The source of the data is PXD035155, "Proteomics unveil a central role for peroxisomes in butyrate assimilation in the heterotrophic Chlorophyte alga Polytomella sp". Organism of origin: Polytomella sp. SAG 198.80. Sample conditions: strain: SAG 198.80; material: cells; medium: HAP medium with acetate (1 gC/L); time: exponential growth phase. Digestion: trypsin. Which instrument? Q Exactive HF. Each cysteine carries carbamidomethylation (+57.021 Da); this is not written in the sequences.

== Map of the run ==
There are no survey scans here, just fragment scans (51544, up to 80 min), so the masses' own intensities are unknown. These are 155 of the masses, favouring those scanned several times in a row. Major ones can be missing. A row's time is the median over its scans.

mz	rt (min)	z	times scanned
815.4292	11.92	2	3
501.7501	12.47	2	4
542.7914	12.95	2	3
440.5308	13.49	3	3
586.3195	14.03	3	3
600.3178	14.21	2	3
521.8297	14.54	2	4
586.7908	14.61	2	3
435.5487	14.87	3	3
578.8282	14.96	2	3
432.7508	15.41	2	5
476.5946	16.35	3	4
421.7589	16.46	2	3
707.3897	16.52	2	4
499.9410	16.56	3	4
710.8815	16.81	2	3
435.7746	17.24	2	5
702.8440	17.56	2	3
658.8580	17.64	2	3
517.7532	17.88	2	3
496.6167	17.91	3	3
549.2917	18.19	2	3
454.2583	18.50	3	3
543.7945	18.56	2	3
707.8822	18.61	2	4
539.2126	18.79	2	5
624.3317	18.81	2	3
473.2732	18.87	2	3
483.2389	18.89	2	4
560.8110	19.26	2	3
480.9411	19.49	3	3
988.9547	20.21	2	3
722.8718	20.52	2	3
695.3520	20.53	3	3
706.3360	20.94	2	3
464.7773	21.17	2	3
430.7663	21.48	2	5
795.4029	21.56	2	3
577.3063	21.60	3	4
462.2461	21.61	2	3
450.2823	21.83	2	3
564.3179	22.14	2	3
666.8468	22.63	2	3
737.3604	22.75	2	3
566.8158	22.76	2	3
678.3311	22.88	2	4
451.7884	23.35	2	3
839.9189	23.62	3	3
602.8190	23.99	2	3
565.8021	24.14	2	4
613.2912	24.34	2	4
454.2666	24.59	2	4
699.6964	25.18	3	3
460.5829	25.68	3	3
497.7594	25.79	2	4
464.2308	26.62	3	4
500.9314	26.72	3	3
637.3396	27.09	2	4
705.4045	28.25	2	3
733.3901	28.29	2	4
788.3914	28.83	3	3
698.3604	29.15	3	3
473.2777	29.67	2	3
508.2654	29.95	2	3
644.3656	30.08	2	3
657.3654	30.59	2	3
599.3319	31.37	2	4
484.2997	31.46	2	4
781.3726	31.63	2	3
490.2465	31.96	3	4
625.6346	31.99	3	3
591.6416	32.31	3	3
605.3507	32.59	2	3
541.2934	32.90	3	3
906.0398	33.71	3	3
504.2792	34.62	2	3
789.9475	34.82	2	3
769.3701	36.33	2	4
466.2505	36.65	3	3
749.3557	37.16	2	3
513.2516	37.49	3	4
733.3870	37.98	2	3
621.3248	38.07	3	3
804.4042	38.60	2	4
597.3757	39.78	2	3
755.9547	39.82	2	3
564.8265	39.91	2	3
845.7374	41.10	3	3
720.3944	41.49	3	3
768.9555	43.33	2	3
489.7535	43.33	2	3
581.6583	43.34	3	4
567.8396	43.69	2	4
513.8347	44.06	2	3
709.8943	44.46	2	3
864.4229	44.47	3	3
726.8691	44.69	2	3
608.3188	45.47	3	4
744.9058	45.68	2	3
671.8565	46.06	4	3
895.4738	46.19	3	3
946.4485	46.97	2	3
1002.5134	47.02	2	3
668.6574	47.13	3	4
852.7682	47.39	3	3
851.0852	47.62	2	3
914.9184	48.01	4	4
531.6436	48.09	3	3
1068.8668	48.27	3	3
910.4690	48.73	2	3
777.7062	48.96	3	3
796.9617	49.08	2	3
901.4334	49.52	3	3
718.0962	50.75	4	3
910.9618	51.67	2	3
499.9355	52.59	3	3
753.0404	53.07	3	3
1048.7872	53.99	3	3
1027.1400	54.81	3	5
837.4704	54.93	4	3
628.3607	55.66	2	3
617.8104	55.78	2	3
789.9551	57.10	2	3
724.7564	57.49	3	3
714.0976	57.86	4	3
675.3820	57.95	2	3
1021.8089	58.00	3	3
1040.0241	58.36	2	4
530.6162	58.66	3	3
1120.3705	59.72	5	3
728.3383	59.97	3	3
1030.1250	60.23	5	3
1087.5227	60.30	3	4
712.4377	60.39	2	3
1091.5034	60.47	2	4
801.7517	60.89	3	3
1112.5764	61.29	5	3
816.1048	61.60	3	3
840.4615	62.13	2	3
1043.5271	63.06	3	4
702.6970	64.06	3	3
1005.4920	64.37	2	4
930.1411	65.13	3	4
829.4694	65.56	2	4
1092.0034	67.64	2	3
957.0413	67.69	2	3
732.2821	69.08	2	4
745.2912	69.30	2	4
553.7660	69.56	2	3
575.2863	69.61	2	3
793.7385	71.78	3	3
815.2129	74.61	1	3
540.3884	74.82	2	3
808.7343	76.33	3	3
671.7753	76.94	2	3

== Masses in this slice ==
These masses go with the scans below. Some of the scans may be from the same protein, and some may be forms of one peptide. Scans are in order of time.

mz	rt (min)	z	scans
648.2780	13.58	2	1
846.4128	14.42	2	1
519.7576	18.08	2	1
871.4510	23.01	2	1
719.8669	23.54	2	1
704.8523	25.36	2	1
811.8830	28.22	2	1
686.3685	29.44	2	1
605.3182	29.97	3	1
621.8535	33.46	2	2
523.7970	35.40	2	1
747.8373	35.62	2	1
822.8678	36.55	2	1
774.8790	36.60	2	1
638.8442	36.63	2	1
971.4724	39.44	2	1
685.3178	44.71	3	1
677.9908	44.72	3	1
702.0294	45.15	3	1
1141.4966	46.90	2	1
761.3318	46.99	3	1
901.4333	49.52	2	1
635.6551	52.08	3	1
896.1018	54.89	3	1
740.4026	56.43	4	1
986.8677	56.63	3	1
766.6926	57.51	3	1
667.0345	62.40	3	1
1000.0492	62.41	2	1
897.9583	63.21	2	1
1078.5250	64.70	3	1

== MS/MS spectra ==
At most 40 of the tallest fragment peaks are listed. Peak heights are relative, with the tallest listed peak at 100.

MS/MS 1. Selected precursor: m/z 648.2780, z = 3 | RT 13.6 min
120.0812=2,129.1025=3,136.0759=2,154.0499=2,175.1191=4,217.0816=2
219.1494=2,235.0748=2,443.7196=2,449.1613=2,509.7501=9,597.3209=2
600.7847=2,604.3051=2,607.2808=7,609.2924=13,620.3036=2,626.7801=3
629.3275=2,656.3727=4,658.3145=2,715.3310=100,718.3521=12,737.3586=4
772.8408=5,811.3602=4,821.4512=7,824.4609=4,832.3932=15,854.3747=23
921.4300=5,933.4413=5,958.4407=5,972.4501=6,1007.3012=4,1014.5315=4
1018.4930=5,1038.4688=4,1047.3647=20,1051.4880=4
Identified fragments: y1 +R at 175.1191; y9++ at 609.2924; y11++ +PD at 715.3310; y12++ +D at 772.8408; y13++ +Y at 854.3747; b2 +SM[Oxidation] at 235.0748; immonium Y at 136.0759
Candidate: SM[Oxidation]YDPDEIEEEQRER at M+1 - 90%
Source protein: FACT complex subunit (PPAR00522_LOCUS13230, A0A7S0YM98, Polytomella parva)

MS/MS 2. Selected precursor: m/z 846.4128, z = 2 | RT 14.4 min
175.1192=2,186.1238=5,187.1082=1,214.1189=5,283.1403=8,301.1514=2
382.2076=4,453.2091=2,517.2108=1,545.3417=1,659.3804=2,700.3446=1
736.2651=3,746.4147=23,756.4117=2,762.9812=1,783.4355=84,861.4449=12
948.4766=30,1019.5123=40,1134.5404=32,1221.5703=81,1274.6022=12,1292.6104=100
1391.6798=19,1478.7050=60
Identified fragments: y1 +R at 175.1192; y5 at 545.3417; y6 +N at 659.3804; y7 +S at 746.4147; y8 +D at 861.4449; y9 +S at 948.4766; y10 +A at 1019.5123; y11 +D at 1134.5404; y12 +S at 1221.5703; y13 +A at 1292.6104; y14 +V at 1391.6798; y15 +S at 1478.7050; b2 +NV at 214.1189; b3 +S at 301.1514; y13-H2O at 1274.6022; b3-H2O at 283.1403; b4-H2O at 382.2076; a2 at 186.1238; int. VS at 187.1082
Candidate: NVSVASDASDSNSAVIR - 99%
Source protein: FACT complex subunit (PPAR00522_LOCUS13230, A0A7S0YM98, Polytomella parva)

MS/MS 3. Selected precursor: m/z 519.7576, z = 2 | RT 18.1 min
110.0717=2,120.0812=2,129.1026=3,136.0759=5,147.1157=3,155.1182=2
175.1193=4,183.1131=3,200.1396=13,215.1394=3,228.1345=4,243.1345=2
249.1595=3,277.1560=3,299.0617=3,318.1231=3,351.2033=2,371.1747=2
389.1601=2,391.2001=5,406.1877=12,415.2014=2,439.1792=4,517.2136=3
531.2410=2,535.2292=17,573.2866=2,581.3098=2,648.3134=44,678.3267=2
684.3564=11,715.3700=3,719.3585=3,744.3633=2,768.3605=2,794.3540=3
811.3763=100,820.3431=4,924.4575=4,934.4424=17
Identified fragments: y1 +R at 175.1193; y3 +AC at 406.1877; y4 +E at 535.2292; y5 +L at 648.3134; y6 +Y at 811.3763; y7 +L at 924.4575; b2 +NL at 228.1345; b3 +Y at 391.2001; y2-NH3 at 318.1231; y3-NH3 at 389.1601; y4-H2O at 517.2136; y6-NH3 at 794.3540; a2 at 200.1396; int. LE-CO at 215.1394; int. LE at 243.1345; int. LY-CO at 249.1595; int. LY at 277.1560; immonium Y at 136.0759
Candidate: NLYLEACR - 99%
Source protein: NADH dehydrogenase [ubiquinone] 1 alpha subcomplex subunit 6 (PPAR00522_LOCUS435, A0A7S0UM40, Polytomella parva)

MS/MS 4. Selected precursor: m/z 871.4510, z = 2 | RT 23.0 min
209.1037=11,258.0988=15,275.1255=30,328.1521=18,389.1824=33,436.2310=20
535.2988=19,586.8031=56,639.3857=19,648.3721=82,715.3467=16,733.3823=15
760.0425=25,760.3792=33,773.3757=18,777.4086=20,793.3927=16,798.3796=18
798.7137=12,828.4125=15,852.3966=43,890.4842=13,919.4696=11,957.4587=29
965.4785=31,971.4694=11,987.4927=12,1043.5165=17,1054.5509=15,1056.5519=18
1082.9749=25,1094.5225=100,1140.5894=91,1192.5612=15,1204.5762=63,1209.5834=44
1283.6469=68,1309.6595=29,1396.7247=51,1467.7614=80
Identified fragments: y5 at 648.3721; y6 +E at 777.4086; y7 +I at 890.4842; y10 +TEY at 1283.6469; y11 +I at 1396.7247; y12 +A at 1467.7614; b2 +HH at 275.1255; b7 at 852.3966; b8 +I at 965.4785; b9 +E at 1094.5225; y6-NH3 at 760.3792; b3-H2O at 328.1521; int. HA at 209.1037; int. PYQ at 389.1824
Candidate: HHAITEYIEPYQIK - 90%
Source protein: NADH dehydrogenase [ubiquinone] 1 alpha subcomplex subunit 6 (PPAR00522_LOCUS435, A0A7S0UM40, Polytomella parva)

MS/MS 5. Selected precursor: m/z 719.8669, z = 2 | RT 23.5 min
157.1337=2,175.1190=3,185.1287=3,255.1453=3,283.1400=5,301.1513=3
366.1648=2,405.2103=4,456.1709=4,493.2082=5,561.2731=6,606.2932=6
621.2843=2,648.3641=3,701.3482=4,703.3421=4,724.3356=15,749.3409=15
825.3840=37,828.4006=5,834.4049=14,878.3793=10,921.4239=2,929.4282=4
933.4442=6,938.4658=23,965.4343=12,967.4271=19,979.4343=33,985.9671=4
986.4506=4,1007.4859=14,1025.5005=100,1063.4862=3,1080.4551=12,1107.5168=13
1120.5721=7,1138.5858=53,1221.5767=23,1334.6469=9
Identified fragments: y1 +R at 175.1190; y5 at 561.2731; y6 +Y at 724.3356; y7 +T at 825.3840; y8 +L at 938.4658; y9 +S at 1025.5005; y10 +I at 1138.5858; b4 at 301.1513; y9-H2O at 1007.4859; y10-H2O at 1120.5721; b4-H2O at 283.1400
Candidate: GGSVISLTYNASNR - 99%
Source protein: Enoyl-ACP reductase (PPAR00522_LOCUS22069, A0A7S0VLZ7, Polytomella parva)

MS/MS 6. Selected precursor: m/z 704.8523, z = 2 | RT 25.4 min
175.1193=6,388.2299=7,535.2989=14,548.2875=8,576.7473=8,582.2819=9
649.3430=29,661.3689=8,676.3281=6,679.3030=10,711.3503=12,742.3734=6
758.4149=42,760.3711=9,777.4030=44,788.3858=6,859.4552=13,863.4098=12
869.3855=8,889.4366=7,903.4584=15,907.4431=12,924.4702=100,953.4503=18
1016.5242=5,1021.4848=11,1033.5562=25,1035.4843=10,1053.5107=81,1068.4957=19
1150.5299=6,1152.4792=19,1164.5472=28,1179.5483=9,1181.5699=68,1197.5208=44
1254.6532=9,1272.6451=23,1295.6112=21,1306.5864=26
Identified fragments: y1 +R at 175.1193; y3 +VN at 388.2299; y4 +F at 535.2989; y5 +N at 649.3430; y6 +Q at 777.4030; y7 +F at 924.4702; y8 +E at 1053.5107; y9 +Q at 1181.5699; y10 +N at 1295.6112; b6 at 760.3711; b8 +NF at 1021.4848; y7-NH3 at 907.4431; y9-NH3 at 1164.5472; y9-H2O++ at 582.2819
Candidate: INQEFQNFVNR - 99%
Source protein: FACT complex subunit (PPAR00522_LOCUS13230, A0A7S0YM98, Polytomella parva)

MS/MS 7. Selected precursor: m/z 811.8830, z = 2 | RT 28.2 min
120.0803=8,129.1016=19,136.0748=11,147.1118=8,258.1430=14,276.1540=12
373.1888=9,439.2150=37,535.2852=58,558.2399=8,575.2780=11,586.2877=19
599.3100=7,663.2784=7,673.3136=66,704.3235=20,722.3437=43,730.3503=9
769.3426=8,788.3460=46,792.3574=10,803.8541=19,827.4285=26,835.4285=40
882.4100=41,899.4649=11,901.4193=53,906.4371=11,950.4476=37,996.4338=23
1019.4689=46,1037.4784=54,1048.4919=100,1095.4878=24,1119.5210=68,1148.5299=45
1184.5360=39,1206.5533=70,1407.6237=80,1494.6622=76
Identified fragments: y1 +K at 147.1118; y2 +E at 276.1540; y3 +Y at 439.2150; y4 +F at 586.2877; y5 +S at 673.3136; y6 +D at 788.3460; y7 +L at 901.4193; y8 +F at 1048.4919; y9 +A at 1119.5210; y10 +S at 1206.5533; y12 +SN at 1407.6237; y12++ at 704.3235; y13 +S at 1494.6622; b6 at 575.2780; b7 +F at 722.3437; b8 +L at 835.4285; b9 +D at 950.4476; b10 +S at 1037.4784; b11 +F at 1184.5360; y1-H2O at 129.1016; y2-H2O at 258.1430; b6-NH3 at 558.2399; b10-H2O at 1019.4689; immonium F at 120.0803; immonium Y at 136.0748
Candidate: KSSNSAFLDSFYEK - 99%
Source protein: NADH dehydrogenase [ubiquinone] 1 alpha subcomplex subunit 6 (PPAR00522_LOCUS435, A0A7S0UM40, Polytomella parva)

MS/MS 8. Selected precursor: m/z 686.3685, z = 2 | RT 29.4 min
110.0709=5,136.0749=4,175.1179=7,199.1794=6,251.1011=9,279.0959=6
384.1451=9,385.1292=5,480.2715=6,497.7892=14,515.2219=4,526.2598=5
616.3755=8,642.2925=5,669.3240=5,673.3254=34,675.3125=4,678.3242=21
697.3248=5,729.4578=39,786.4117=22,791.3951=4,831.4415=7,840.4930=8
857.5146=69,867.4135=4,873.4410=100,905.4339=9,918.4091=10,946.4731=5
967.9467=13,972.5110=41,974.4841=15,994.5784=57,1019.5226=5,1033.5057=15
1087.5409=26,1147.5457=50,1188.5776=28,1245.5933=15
Identified fragments: y1 +R at 175.1179; y5 at 616.3755; y6 +L at 729.4578; y7 +Q at 857.5146; y8 +H at 994.5784; y8++ at 497.7892; b2 +DY at 279.0959; b4 +VH at 515.2219; y7-NH3 at 840.4930; a2 at 251.1011; immonium H at 110.0709; immonium Y at 136.0749
Candidate: DYVHQLNLITR - 99%
Source protein: Mitogen-activated protein kinase (PPAR00522_LOCUS16205, A0A7S0VBZ4, Polytomella parva)

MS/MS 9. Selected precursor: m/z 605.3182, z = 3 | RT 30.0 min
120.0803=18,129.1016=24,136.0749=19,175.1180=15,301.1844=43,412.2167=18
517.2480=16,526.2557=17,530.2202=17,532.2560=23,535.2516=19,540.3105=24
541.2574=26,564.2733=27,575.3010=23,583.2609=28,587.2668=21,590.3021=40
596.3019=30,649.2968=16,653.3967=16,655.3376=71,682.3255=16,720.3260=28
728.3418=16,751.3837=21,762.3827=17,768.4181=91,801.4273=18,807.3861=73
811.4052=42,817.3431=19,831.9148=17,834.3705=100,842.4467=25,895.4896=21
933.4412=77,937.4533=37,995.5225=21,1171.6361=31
Identified fragments: y4 at 535.2516; y5 +N at 649.2968; y6 +A at 720.3260; y7 +N at 834.3705; y8 +V at 933.4412; b6 at 655.3376; b7 +I at 768.4181; y1-H2O at 129.1016; y4-H2O at 517.2480; y7-NH3 at 817.3431; b7-NH3 at 751.3837; int. PSNI at 412.2167
Candidate: DLKPSNILVNANCDLK - 90%
Source protein: Mitogen-activated protein kinase (PPAR00522_LOCUS16205, A0A7S0VBZ4, Polytomella parva)

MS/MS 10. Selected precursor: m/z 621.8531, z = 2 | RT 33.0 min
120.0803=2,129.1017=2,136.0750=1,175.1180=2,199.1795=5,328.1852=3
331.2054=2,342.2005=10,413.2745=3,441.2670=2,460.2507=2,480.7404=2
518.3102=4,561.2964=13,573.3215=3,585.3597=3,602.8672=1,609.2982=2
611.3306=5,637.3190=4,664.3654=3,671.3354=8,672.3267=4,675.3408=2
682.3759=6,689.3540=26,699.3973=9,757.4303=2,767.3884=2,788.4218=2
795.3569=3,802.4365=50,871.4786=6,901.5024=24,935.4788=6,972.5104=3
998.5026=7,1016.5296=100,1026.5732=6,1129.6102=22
Identified fragments: y1 +R at 175.1180; y3 +VG at 331.2054; y4 +E at 460.2507; y5 +T at 561.2964; y6 +Q at 689.3540; y7 +L at 802.4365; y8 +V at 901.5024; y9 +D at 1016.5296; y10 +L at 1129.6102; b3 +ILD at 342.2005; b4 +V at 441.2670; y6-H2O at 671.3354; y6-NH3 at 672.3267; a2 at 199.1795; a4 at 413.2745; int. LDV at 328.1852
Candidate: ILDVLQTEVGR - 99%
Source protein: Sulfate-binding protein (PPAR00522_LOCUS17177, A0A7S0VE21, Polytomella parva)

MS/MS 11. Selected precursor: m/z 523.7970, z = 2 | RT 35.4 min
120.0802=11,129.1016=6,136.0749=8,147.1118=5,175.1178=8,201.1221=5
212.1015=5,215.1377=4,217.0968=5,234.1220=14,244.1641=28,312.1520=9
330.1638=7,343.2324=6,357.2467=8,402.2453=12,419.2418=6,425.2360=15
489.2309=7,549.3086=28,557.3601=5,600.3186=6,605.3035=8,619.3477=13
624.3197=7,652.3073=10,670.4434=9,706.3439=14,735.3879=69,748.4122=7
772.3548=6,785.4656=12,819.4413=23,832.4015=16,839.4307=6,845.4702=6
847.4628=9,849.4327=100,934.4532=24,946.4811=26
Identified fragments: y1 +K at 147.1118; y2 +P at 244.1641; y3 +V at 343.2324; y5 +TI at 557.3601; y6 +L at 670.4434; y7 +D at 785.4656; y1-H2O at 129.1016; a2 at 234.1220; immonium F at 120.0802
Candidate: NFDLTIVPK - 99%
Source protein: FACT complex subunit (PPAR00522_LOCUS13230, A0A7S0YM98, Polytomella parva)

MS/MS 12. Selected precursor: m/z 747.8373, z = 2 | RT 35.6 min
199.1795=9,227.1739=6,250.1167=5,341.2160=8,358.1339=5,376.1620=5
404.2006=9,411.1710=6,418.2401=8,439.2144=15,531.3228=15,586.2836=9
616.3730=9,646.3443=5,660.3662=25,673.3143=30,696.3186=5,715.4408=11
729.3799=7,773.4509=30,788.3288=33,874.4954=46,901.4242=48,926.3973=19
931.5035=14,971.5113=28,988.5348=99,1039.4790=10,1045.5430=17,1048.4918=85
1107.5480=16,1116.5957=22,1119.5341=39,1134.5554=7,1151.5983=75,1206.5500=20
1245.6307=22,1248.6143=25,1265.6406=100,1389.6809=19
Relative to scan 7, the neutral mass is about 128.09 Da lighter. The peaks in common include scan 7's y3, y4, y5, y7, y8, y9 and y10.
Identified fragments: y3 +YEK at 439.2144; y4 +F at 586.2836; y5 +S at 673.3143; y7 +LD at 901.4242; y8 +F at 1048.4918; y9 +A at 1119.5341; y10 +S at 1206.5500; b4-H2O at 358.1339
Candidate: SSNSAFLDSFYEK - 99%
Source protein: NADH dehydrogenase [ubiquinone] 1 alpha subcomplex subunit 6 (PPAR00522_LOCUS435, A0A7S0UM40, Polytomella parva)

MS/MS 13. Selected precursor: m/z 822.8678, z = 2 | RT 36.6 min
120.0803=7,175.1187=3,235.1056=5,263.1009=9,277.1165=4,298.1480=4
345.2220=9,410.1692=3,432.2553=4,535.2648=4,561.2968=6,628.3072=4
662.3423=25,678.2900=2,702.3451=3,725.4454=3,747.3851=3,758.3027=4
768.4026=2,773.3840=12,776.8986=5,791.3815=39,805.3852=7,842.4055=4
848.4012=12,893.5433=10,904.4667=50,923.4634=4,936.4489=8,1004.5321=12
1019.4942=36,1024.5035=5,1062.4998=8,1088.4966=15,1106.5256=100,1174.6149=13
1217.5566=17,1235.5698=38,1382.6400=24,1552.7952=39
Identified fragments: y1 +R at 175.1187; y3 +AV at 345.2220; y5 +TD at 561.2968; y6 +T at 662.3423; y7 +E at 791.3815; y8 +L at 904.4667; y9 +D at 1019.4942; y10 +S at 1106.5256; y11 +E at 1235.5698; y12 +F at 1382.6400; b2 +FD at 263.1009; b3 +F at 410.1692; y11-H2O at 1217.5566; a2 at 235.1056; int. FE at 277.1165; immonium F at 120.0803
Candidate: FDFESDLETTDAVR - 99%
Source protein: Mitogen-activated protein kinase (PPAR00522_LOCUS16205, A0A7S0VBZ4, Polytomella parva)

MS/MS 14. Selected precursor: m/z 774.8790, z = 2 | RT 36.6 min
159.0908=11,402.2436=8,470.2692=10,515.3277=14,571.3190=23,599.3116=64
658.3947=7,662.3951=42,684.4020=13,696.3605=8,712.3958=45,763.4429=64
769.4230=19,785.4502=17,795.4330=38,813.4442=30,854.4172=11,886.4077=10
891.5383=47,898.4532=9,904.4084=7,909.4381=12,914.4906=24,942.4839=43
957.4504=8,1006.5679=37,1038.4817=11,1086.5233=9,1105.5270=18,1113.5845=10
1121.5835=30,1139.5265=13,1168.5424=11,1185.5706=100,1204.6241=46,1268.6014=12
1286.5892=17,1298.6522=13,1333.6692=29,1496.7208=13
Identified fragments: y8 at 909.4381; y9 +E at 1038.4817; y10 +T at 1139.5265; y11 +F at 1286.5892; y11-H2O at 1268.6014
Candidate: FLFTETGQTEFAR at M+2 - 80%; or other - 20%
Source protein: Sulfate-binding protein (PPAR00522_LOCUS17177, A0A7S0VE21, Polytomella parva), if the peptide is right

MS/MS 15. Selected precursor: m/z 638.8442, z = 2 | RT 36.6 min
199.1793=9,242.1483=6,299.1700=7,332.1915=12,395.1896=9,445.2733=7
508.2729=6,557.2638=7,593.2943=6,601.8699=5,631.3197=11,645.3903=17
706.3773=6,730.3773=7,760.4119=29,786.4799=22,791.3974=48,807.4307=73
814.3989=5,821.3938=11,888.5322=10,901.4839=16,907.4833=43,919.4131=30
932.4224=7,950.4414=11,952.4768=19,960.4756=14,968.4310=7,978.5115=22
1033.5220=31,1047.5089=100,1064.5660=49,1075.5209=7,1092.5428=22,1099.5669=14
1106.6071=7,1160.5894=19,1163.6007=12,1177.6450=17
Identified fragments: y3 +NAK at 332.1915; y4 +I at 445.2733; y6 +SL at 645.3903; y7 +D at 760.4119; y8 +F at 907.4833; y9 +A at 978.5115; y11 +AN at 1163.6007; b3 +IAN at 299.1700; b8-H2O at 814.3989
Candidate: IANAFDSLINAK - 99%
Source protein: Mitogen-activated protein kinase (PPAR00522_LOCUS16205, A0A7S0VBZ4, Polytomella parva)

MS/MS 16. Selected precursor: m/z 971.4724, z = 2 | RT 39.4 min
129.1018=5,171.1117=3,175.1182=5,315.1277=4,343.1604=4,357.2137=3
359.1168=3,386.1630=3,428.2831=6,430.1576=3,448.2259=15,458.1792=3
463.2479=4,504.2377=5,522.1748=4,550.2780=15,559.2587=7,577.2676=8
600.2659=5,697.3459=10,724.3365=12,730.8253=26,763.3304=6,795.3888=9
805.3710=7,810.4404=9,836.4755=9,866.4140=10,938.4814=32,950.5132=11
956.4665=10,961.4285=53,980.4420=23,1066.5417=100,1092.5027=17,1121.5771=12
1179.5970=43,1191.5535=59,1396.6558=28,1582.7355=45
Identified fragments: y4 at 463.2479; y5 +S at 550.2780; y6 +F at 697.3459; y7 +L at 810.4404; y9 +GA at 938.4814; y11 +GA at 1066.5417; b2 +AV at 171.1117; b7 at 600.2659; b8 +Y at 763.3304; y1-H2O at 129.1018; int. ADGA at 315.1277; int. VADG at 343.1604; int. DGAD at 359.1168
Candidate: AVADGADYIGAGALFSTNTK - 90%
Source protein: thiamine phosphate synthase (PPAR00522_LOCUS15436, A0A7S0V6E7, Polytomella parva)

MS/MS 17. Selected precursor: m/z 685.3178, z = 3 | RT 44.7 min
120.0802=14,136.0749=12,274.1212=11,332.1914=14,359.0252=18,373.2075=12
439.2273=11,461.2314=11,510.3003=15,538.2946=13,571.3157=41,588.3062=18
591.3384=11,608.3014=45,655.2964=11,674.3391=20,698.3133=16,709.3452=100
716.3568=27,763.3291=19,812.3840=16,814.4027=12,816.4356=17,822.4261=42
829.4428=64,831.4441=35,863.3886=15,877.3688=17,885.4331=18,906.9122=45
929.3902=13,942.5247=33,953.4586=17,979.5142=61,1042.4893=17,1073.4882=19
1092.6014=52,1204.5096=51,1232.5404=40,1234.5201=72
Identified fragments: y3 +GQK at 332.1914; y4 +E at 461.2314; y5 +F at 608.3014; y6 +T at 709.3452; y7 +L at 822.4261; y8 +M at 953.4586; y11 +D[Cation:Na]GS at 1234.5201; y13++ +YQ at 763.3291; y15++ +SL at 863.3886; y16++ +S at 906.9122; b7-H2O at 674.3391; immonium F at 120.0802; immonium Y at 136.0749
Candidate: AGLSSLYQDGSMLTFEGQK and a sodium ion in place of a proton (+21.982 Da), position not fixed by the fragments - 90%
Source protein: NTF2-related export protein (PPAR00522_LOCUS16793, A0A7S0V9N3, Polytomella parva)

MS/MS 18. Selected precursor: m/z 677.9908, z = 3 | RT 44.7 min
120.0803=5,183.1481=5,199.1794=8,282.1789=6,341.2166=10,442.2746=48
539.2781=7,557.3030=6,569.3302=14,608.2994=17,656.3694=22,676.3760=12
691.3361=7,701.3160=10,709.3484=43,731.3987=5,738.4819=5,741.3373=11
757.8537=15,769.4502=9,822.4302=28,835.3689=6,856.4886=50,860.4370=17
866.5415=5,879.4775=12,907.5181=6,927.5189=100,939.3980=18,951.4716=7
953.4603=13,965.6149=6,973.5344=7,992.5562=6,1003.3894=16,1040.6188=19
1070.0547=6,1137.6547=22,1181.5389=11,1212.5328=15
Against scan 17, the neutral mass is about 21.98 Da lighter. Shared peaks include that scan's y5, y6, y7 and y8. Shifted by that mass: that scan's y11 to 1212.5328.
Identified fragments: y5 at 608.2994; y6 +T at 709.3484; y7 +L at 822.4302; y8 +M at 953.4603; y11 +DGS at 1212.5328; y6-H2O at 691.3361; immonium F at 120.0803
Candidate: AGLSSLYQDGSMLTFEGQK - 90%
Source protein: NTF2-related export protein (PPAR00522_LOCUS16793, A0A7S0V9N3, Polytomella parva)
Probably co-isolated: FAPLASIVDPAVR (2+, m/z 678.38): y4 at 442.2746; y5 at 557.3030; y6 at 656.3694; y7 at 769.4502; y8 at 856.4886; y9 at 927.5189; y11 at 1137.6547

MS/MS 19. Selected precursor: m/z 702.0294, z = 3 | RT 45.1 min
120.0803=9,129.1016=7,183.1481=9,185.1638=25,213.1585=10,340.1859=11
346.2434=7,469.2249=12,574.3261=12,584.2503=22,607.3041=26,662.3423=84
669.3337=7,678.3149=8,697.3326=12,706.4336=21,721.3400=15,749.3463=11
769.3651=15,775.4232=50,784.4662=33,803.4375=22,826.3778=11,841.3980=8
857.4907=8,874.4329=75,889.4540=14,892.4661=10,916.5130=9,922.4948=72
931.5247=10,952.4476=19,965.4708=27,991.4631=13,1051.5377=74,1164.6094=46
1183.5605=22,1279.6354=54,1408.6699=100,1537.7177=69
Identified fragments: y3 +KAK at 346.2434; y6 +SND at 662.3423; y7 +I at 775.4232; y8 +F at 922.4948; y9 +E at 1051.5377; y10 +L at 1164.6094; y11 +D at 1279.6354; y12 +E at 1408.6699; y13 +E at 1537.7177; y13++ at 769.3651; y15++ +PL at 874.4329; b2 +VI at 213.1585; y1-H2O at 129.1016; a2 at 185.1638; int. PLE at 340.1859; int. PLEE at 469.2249; int. PLEED at 584.2503; int. PLEEDL at 697.3326; immonium F at 120.0803
Candidate: VIGSPLEEDLEFISNDKAK - 99%
Source protein: Mitogen-activated protein kinase (PPAR00522_LOCUS16205, A0A7S0VBZ4, Polytomella parva)

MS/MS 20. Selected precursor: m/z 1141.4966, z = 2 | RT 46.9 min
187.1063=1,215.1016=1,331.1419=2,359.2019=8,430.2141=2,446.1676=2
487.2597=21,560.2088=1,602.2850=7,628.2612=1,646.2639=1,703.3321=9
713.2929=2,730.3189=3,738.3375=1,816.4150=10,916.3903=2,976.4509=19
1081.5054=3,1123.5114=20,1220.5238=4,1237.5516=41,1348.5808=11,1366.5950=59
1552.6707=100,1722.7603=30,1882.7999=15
Identified fragments: y3 +PSR at 359.2019; y5 +GA at 487.2597; y6 +D at 602.2850; y7 +T at 703.3321; y8 +L at 816.4150; y9 +C at 976.4509; y10 +F at 1123.5114; y11 +N at 1237.5516; y12 +E at 1366.5950; y13 +W at 1552.6707; y15 +GL at 1722.7603; y16 +C at 1882.7999; b2 +DV at 215.1016; b5 +GQC at 560.2088; b7 +GL at 730.3189; b8 +W at 916.3903; y11-NH3 at 1220.5238; y12-H2O at 1348.5808; b7-NH3 at 713.2929; a2 at 187.1063; int. CGL at 331.1419
Candidate: DVGQCGLWENFCLTDGAPSR - 99%
Source protein: Uncharacterized protein (PPAR00522_LOCUS1802, A0A7S0UKM7, Polytomella parva)

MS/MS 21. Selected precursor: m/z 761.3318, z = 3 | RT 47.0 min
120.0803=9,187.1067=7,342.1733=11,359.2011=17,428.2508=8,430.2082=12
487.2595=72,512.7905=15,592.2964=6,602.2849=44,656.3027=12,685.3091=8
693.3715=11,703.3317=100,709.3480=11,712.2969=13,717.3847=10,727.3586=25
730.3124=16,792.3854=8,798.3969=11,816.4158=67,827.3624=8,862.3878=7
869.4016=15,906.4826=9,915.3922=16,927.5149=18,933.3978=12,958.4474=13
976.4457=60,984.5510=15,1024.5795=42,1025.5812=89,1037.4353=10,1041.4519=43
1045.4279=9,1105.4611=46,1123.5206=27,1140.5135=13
The same neutral mass as scan 20, at another charge and at about the same time. Recurring here: scan 20's b7, y3, y5, y6, y7, y8, y9 and y10.
Identified fragments: y3 +PSR at 359.2011; y5 +GA at 487.2595; y6 +D at 602.2849; y7 +T at 703.3317; y8 +L at 816.4158; y9 +C at 976.4457; y10 +F at 1123.5206; b7 at 730.3124; b9 +WE at 1045.4279; y3-NH3 at 342.1733; y8-H2O at 798.3969; y16-NH3++ at 933.3978; b7-H2O at 712.2969; a2 at 187.1067; immonium F at 120.0803
Candidate: DVGQCGLWENFCLTDGAPSR - 90%
Source protein: Uncharacterized protein (PPAR00522_LOCUS1802, A0A7S0UKM7, Polytomella parva)

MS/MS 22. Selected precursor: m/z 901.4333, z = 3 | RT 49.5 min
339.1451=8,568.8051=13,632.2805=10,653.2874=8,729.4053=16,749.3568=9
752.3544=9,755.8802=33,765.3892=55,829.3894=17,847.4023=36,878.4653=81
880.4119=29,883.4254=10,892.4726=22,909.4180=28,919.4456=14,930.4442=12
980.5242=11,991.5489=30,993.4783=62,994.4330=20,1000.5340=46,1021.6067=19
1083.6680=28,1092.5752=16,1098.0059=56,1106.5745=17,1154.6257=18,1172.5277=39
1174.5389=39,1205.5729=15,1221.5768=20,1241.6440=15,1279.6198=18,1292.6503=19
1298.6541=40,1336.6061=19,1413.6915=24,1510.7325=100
Identified fragments: y6 at 765.3892; y7 +I at 878.4653; y8 +I at 991.5489; y9 +Y at 1154.6257; y10 +S at 1241.6440; y11 +G at 1298.6541; y12 +N[Deamidated] at 1413.6915; y13 +P at 1510.7325; y13++ at 755.8802; b7 at 847.4023; b8 +M[Oxidation] at 994.4330; y9-H2O++ at 568.8051; y16-H2O++ at 919.4456; b7-H2O at 829.3894; b8-CH4SO at 930.4442; b10-H2O at 1174.5389
Candidate: FSQSFHLM[Oxidation]PTPN[Deamidated]GSYIITNDIFR - 90%
Source protein: NTF2-related export protein (PPAR00522_LOCUS16793, A0A7S0V9N3, Polytomella parva)

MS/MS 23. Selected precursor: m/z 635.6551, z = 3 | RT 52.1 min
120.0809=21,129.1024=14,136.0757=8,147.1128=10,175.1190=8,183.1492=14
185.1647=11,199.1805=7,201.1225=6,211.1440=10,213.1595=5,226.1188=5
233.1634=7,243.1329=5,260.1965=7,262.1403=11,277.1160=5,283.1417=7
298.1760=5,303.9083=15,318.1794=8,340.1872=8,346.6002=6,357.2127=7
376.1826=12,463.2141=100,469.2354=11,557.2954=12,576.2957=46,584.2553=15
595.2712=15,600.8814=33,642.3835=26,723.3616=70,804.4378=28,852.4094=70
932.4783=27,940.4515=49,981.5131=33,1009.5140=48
Against scan 19, this peptide measures about 199.12 Da lighter. The peaks in common include scan 19's b2. Moved by the same mass: that scan's y6 to 463.2141 (y4 here), y7 to 576.2957 (y5 here), y8 to 723.3616 (y6 here), y9 to 852.4094 (y7 here).
Identified fragments: y1 +K at 147.1128; y2 +D at 262.1403; y3 +N at 376.1826; y4 +S at 463.2141; y5 +I at 576.2957; y6 +F at 723.3616; y7 +E at 852.4094; b2 +VI at 213.1595; b4 +GS at 357.2127; y1-H2O at 129.1024; a2 at 185.1647; int. PL-CO at 183.1492; int. IS at 201.1225; int. PL at 211.1440; int. LE at 243.1329; int. EF at 277.1160; int. SPL at 298.1760; int. PLE at 340.1872; int. PLEED at 584.2553; immonium F at 120.0809
Candidate: VIGSPLEEDLEFISNDK - 99%
Source protein: Mitogen-activated protein kinase (PPAR00522_LOCUS16205, A0A7S0VBZ4, Polytomella parva)

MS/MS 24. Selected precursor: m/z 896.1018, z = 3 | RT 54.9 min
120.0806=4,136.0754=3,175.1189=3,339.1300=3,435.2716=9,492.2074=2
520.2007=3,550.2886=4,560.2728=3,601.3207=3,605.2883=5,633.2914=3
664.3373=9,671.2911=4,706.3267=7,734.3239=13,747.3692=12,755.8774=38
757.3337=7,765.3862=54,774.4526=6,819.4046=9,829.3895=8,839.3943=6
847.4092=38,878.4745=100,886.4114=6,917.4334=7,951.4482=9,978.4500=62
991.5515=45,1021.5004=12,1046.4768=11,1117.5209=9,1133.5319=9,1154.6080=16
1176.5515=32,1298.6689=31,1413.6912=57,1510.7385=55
Against scan 22, the neutral mass is about 15.99 Da lighter. Recurring here: that scan's y6, y7, y8, y9, y11, y12, y13 and y13++. Moved by the same mass: scan 22's b8 to 978.4500.
Identified fragments: y1 +R at 175.1189; y3 +IF at 435.2716; y4 +D at 550.2886; y5 +N at 664.3373; y6 +T at 765.3862; y7 +I at 878.4745; y8 +I at 991.5515; y9 +Y at 1154.6080; y11 +GS at 1298.6689; y12 +N[Deamidated] at 1413.6912; y13 +P at 1510.7385; y13++ at 755.8774; b6 at 734.3239; b7 +L at 847.4092; b8 +M at 978.4500; b10 +PT at 1176.5515; y6-H2O at 747.3692; b7-H2O at 829.3895; b20-H2O++ at 1117.5209; a6 at 706.3267; int. PN[Deamidated]GSY at 520.2007; immonium F at 120.0806; immonium Y at 136.0754
Candidate: FSQSFHLMPTPN[Deamidated]GSYIITNDIFR - 90%
Source protein: NTF2-related export protein (PPAR00522_LOCUS16793, A0A7S0V9N3, Polytomella parva)

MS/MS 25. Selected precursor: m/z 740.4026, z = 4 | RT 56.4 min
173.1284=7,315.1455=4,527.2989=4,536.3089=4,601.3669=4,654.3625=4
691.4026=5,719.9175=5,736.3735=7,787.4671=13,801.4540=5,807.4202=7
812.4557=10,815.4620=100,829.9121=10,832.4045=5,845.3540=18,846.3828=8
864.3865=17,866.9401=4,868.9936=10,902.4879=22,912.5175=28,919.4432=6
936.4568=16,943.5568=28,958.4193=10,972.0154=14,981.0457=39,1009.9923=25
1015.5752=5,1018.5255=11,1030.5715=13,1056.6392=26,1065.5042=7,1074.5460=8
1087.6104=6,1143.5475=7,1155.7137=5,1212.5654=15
Identified fragments: y7 at 815.4620; y8 +K at 943.5568; y9 +I at 1056.6392; y10 +V at 1155.7137; y12++ +PE at 691.4026; y13++ +G at 719.9175; y15++ +AN at 812.4557; y16++ +L at 868.9936; y17++ +S at 912.5175; y18++ +H at 981.0457; y18+++ at 654.3625; y19++ +V at 1030.5715
Candidate: ADSGNIDILVHSLANGPEVIKPLLETSR - 90%
Source protein: Enoyl-ACP reductase (PPAR00522_LOCUS22069, A0A7S0VLZ7, Polytomella parva)

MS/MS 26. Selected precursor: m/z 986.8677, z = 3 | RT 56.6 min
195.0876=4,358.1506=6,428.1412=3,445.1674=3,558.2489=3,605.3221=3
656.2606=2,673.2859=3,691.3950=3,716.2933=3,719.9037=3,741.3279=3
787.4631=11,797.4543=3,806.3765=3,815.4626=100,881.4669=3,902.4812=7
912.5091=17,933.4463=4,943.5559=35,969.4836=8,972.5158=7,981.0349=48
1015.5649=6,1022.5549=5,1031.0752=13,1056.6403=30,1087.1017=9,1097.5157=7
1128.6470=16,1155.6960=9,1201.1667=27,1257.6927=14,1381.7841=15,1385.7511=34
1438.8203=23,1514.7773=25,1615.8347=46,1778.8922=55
Same neutral mass as scan 25, at another charge and at about the same time. Shared peaks include that scan's y7, y8, y9, y10, y12++, y13++, y17++ and y18++.
Identified fragments: y5 at 605.3221; y7 +PL at 815.4626; y8 +K at 943.5559; y9 +I at 1056.6403; y10 +V at 1155.6960; y12 +PE at 1381.7841; y12++ at 691.3950; y13 +G at 1438.8203; y13++ at 719.9037; y17++ at 912.5091; y18++ +H at 981.0349; y20++ +LV at 1087.1017; y22++ +DI at 1201.1667; y23++ +I at 1257.6927; b5 at 445.1674; b6 +I at 558.2489; b7 +D at 673.2859; y7-H2O at 797.4543; y18-NH3++ at 972.5158; b5-NH3 at 428.1412; b7-NH3 at 656.2606
Candidate: ADSGNIDILVHSLANGPEVIKPLLETSR - 90%
Source protein: Enoyl-ACP reductase (PPAR00522_LOCUS22069, A0A7S0VLZ7, Polytomella parva)

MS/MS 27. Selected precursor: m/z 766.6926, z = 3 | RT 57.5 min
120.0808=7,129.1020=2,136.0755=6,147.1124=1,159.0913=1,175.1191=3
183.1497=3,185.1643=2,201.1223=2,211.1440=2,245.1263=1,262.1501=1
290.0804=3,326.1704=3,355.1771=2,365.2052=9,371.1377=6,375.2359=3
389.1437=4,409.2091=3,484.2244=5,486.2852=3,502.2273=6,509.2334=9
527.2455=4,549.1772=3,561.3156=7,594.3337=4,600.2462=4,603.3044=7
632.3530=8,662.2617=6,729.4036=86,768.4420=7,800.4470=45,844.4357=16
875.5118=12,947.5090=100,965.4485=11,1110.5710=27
Identified fragments: y1 +R at 175.1191; y2 +S at 262.1501; y3 +L at 375.2359; y4 +W at 561.3156; y5 +A at 632.3530; y6 +P at 729.4036; y6++ at 365.2052; y7 +A at 800.4470; y8 +F at 947.5090; y9 +Y at 1110.5710; b2 +EC at 290.0804; b3 +V at 389.1437; b4 +L at 502.2273; b5 +C at 662.2617; y2-NH3 at 245.1263; b3-H2O at 371.1377; b4-H2O at 484.2244; int. PL-CO at 183.1497; int. LS at 201.1223; int. PL at 211.1440; int. PLD at 326.1704; int. PAW at 355.1771; int. PLDNS at 527.2455; immonium F at 120.0808; immonium Y at 136.0755; immonium W at 159.0913
Candidate: ECVLCPLDNSYFAPAWLSR - 99%
Source protein: Uncharacterized protein (PPAR00522_LOCUS1802, A0A7S0UKM7, Polytomella parva)

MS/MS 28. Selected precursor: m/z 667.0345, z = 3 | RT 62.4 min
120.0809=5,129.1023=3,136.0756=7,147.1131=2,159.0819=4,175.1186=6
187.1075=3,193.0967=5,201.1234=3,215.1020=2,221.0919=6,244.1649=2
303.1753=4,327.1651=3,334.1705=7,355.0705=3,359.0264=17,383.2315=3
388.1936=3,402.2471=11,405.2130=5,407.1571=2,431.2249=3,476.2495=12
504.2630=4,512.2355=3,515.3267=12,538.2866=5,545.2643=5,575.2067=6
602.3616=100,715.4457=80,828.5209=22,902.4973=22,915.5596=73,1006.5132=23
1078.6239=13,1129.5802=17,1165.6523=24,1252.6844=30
Identified fragments: y1 +R at 175.1186; y2 +Q at 303.1753; y3 +V at 402.2471; y4 +L at 515.3267; y5 +S at 602.3616; y6 +I at 715.4457; y7 +L at 828.5209; y8 +S at 915.5596; y9 +Y at 1078.6239; y10 +S at 1165.6523; y11 +S at 1252.6844; b2 +GY at 221.0919; b4 +LA at 405.2130; b5 +A at 476.2495; a2 at 193.0967; int. LS at 201.1234; immonium Y at 136.0756
Candidate: GYLAALSASSYSLISLVQR - 99%
Source protein: Enoyl-ACP reductase (PPAR00522_LOCUS22069, A0A7S0VLZ7, Polytomella parva)

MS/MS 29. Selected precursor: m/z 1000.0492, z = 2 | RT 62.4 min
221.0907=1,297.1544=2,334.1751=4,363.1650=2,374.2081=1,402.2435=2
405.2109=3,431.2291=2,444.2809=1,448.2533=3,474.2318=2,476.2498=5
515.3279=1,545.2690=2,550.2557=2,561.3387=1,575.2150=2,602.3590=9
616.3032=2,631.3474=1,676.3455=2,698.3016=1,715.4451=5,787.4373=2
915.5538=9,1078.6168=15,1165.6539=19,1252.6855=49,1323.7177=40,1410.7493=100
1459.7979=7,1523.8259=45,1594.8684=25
The same neutral mass as scan 28, at another charge and at about the same time. The peaks in common include scan 28's y3, y4, y5, y6, y8, y9, y10 and y11.
Identified fragments: y3 +VQR at 402.2435; y4 +L at 515.3279; y5 +S at 602.3590; y6 +I at 715.4451; y8 +SL at 915.5538; y9 +Y at 1078.6168; y10 +S at 1165.6539; y11 +S at 1252.6855; y12 +A at 1323.7177; y13 +S at 1410.7493; y14 +L at 1523.8259; y15 +A at 1594.8684; b2 +GY at 221.0907; b3 +L at 334.1751; b4 +A at 405.2109; b5 +A at 476.2498; a5 at 448.2533
Candidate: GYLAALSASSYSLISLVQR - 99%
Source protein: Enoyl-ACP reductase (PPAR00522_LOCUS22069, A0A7S0VLZ7, Polytomella parva)

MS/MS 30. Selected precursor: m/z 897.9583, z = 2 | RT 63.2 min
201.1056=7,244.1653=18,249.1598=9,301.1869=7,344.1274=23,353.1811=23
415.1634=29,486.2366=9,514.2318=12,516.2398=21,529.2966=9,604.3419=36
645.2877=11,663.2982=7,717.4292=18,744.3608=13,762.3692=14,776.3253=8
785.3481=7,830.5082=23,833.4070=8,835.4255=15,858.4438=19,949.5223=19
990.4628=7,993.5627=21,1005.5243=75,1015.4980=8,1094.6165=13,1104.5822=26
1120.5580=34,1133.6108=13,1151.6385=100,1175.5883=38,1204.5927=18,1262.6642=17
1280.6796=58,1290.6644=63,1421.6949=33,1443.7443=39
Identified fragments: y2 +PK at 244.1653; y5 +ADV at 529.2966; y9 at 1005.5243; y10 +V at 1104.5822; y12 +DA at 1290.6644; y13 +M at 1421.6949; a2 at 249.1598; int. PMD at 344.1274; int. PMDA at 415.1634; int. PMDAV at 514.2318
Candidate: IYPMDAVFDTLADVPK - 90%
Source protein: Enoyl-ACP reductase (PPAR00522_LOCUS22069, A0A7S0VLZ7, Polytomella parva)

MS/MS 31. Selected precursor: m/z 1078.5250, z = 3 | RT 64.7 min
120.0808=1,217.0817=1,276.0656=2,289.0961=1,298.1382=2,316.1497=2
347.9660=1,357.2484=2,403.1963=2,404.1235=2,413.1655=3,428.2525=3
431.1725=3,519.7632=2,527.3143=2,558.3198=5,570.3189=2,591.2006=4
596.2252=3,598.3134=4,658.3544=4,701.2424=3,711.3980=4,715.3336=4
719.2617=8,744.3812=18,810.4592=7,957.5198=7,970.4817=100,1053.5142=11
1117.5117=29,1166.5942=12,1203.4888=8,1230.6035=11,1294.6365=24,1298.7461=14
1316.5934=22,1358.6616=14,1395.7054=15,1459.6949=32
Identified fragments: y3 +PLK at 357.2484; y5 +SN at 558.3198; y7 +GE at 744.3812; y9 +PE at 970.4817; y10 +M[Oxidation] at 1117.5117; y11 +L at 1230.6035; y13 +GA at 1358.6616; y14 +T at 1459.6949; b2 +DT at 217.0817; b3 +V at 316.1497; b4 +D at 431.1725; b5 +C at 591.2006; b6 +Q at 719.2617; b12 at 1203.4888; b13 +I at 1316.5934; y10-CH4SO at 1053.5142; y11-CH4SO at 1166.5942; y14-CH4SO at 1395.7054; b3-H2O at 298.1382; b4-H2O at 413.1655; b6-H2O at 701.2424; int. DC at 276.0656; int. CQ at 289.0961; int. DCQ at 404.1235; immonium F at 120.0808
Candidate: DTVDCQPSVSGGILVFVTGALM[Oxidation]PEGESNPLK - 99%
Source protein: NTF2-related export protein (PPAR00522_LOCUS16793, A0A7S0V9N3, Polytomella parva)

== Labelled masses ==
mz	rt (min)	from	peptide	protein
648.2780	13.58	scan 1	SM[Oxidation]YDPDEIEEEQRER at M+1	FACT complex subunit (A0A7S0YM98)
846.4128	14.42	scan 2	NVSVASDASDSNSAVIR	FACT complex subunit (A0A7S0YM98)
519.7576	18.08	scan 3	NLYLEACR	NADH dehydrogenase [ubiquinone] 1 alpha subcomplex subunit 6 (A0A7S0UM40)
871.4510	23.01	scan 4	HHAITEYIEPYQIK	NADH dehydrogenase [ubiquinone] 1 alpha subcomplex subunit 6 (A0A7S0UM40)
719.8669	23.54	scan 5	GGSVISLTYNASNR	Enoyl-ACP reductase (A0A7S0VLZ7)
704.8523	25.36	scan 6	INQEFQNFVNR	FACT complex subunit (A0A7S0YM98)
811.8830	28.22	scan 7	KSSNSAFLDSFYEK	NADH dehydrogenase [ubiquinone] 1 alpha subcomplex subunit 6 (A0A7S0UM40)
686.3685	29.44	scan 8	DYVHQLNLITR	Mitogen-activated protein kinase (A0A7S0VBZ4)
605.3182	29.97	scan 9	DLKPSNILVNANCDLK	Mitogen-activated protein kinase (A0A7S0VBZ4)
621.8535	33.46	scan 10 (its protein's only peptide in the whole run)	ILDVLQTEVGR	Sulfate-binding protein (A0A7S0VE21) (rests on one peptide)
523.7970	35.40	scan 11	NFDLTIVPK	FACT complex subunit (A0A7S0YM98)
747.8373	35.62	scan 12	SSNSAFLDSFYEK	NADH dehydrogenase [ubiquinone] 1 alpha subcomplex subunit 6 (A0A7S0UM40)
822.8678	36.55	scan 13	FDFESDLETTDAVR	Mitogen-activated protein kinase (A0A7S0VBZ4)
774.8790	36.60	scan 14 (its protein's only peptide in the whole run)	FLFTETGQTEFAR at M+2 (uncertain)	Sulfate-binding protein (A0A7S0VE21), if the peptide is right (rests on one peptide)
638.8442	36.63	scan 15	IANAFDSLINAK	Mitogen-activated protein kinase (A0A7S0VBZ4)
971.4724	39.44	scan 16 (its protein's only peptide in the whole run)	AVADGADYIGAGALFSTNTK	thiamine phosphate synthase (A0A7S0V6E7) (rests on one peptide)
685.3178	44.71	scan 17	AGLSSLYQDGSMLTFEGQK with a sodium ion in place of a proton (+21.982 Da) (unlocalised)	NTF2-related export protein (A0A7S0V9N3)
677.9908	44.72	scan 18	AGLSSLYQDGSMLTFEGQK	NTF2-related export protein (A0A7S0V9N3)
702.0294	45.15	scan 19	VIGSPLEEDLEFISNDKAK	Mitogen-activated protein kinase (A0A7S0VBZ4)
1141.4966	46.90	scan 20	DVGQCGLWENFCLTDGAPSR	Uncharacterized protein (A0A7S0UKM7)
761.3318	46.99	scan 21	DVGQCGLWENFCLTDGAPSR	Uncharacterized protein (A0A7S0UKM7)
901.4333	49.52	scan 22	FSQSFHLM[Oxidation]PTPN[Deamidated]GSYIITNDIFR	NTF2-related export protein (A0A7S0V9N3)
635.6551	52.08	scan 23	VIGSPLEEDLEFISNDK	Mitogen-activated protein kinase (A0A7S0VBZ4)
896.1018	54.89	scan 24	FSQSFHLMPTPN[Deamidated]GSYIITNDIFR	NTF2-related export protein (A0A7S0V9N3)
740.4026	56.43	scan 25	ADSGNIDILVHSLANGPEVIKPLLETSR	Enoyl-ACP reductase (A0A7S0VLZ7)
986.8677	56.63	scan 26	ADSGNIDILVHSLANGPEVIKPLLETSR	Enoyl-ACP reductase (A0A7S0VLZ7)
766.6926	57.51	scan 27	ECVLCPLDNSYFAPAWLSR	Uncharacterized protein (A0A7S0UKM7)
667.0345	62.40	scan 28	GYLAALSASSYSLISLVQR	Enoyl-ACP reductase (A0A7S0VLZ7)
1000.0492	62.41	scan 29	GYLAALSASSYSLISLVQR	Enoyl-ACP reductase (A0A7S0VLZ7)
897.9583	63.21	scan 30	IYPMDAVFDTLADVPK	Enoyl-ACP reductase (A0A7S0VLZ7)
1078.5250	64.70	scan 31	DTVDCQPSVSGGILVFVTGALM[Oxidation]PEGESNPLK	NTF2-related export protein (A0A7S0V9N3)

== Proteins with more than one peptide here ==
- Scans 1, 2, 6 and 11: 4 peptides of FACT complex subunit (PPAR00522_LOCUS13230, A0A7S0YM98, Polytomella parva). These scans cover residues 171-187, 356-370, 376-386 and 459-467 of its 643 residues.
- Scans 3, 4, 7 and 12: 4 peptides of NADH dehydrogenase [ubiquinone] 1 alpha subcomplex subunit 6 (PPAR00522_LOCUS435, A0A7S0UM40, Polytomella parva). These scans cover residues 25-32, 94-107 and 114-127 of its 137 residues.
- Scans 5, 25, 26, 28, 29 and 30: 4 peptides of Enoyl-ACP reductase (PPAR00522_LOCUS22069, A0A7S0VLZ7, Polytomella parva). These scans cover residues 153-168, 193-220, 222-240 and 248-261 of its 380 residues.
- Scans 8, 9, 13, 15, 19 and 23: 6 peptides of Mitogen-activated protein kinase (PPAR00522_LOCUS16205, A0A7S0VBZ4, Polytomella parva). These scans cover residues 75-86, 171-186, 253-282 and 352-365 of its 632 residues.
- Scans 17, 18, 22, 24 and 31: 3 peptides of NTF2-related export protein (PPAR00522_LOCUS16793, A0A7S0V9N3, Polytomella parva). These scans cover residues 33-51 and 74-127 of its 131 residues.
- Scans 20, 21 and 27: 2 peptides of Uncharacterized protein (PPAR00522_LOCUS1802, A0A7S0UKM7, Polytomella parva). These scans cover residues 33-51 and 186-205 of its 347 residues.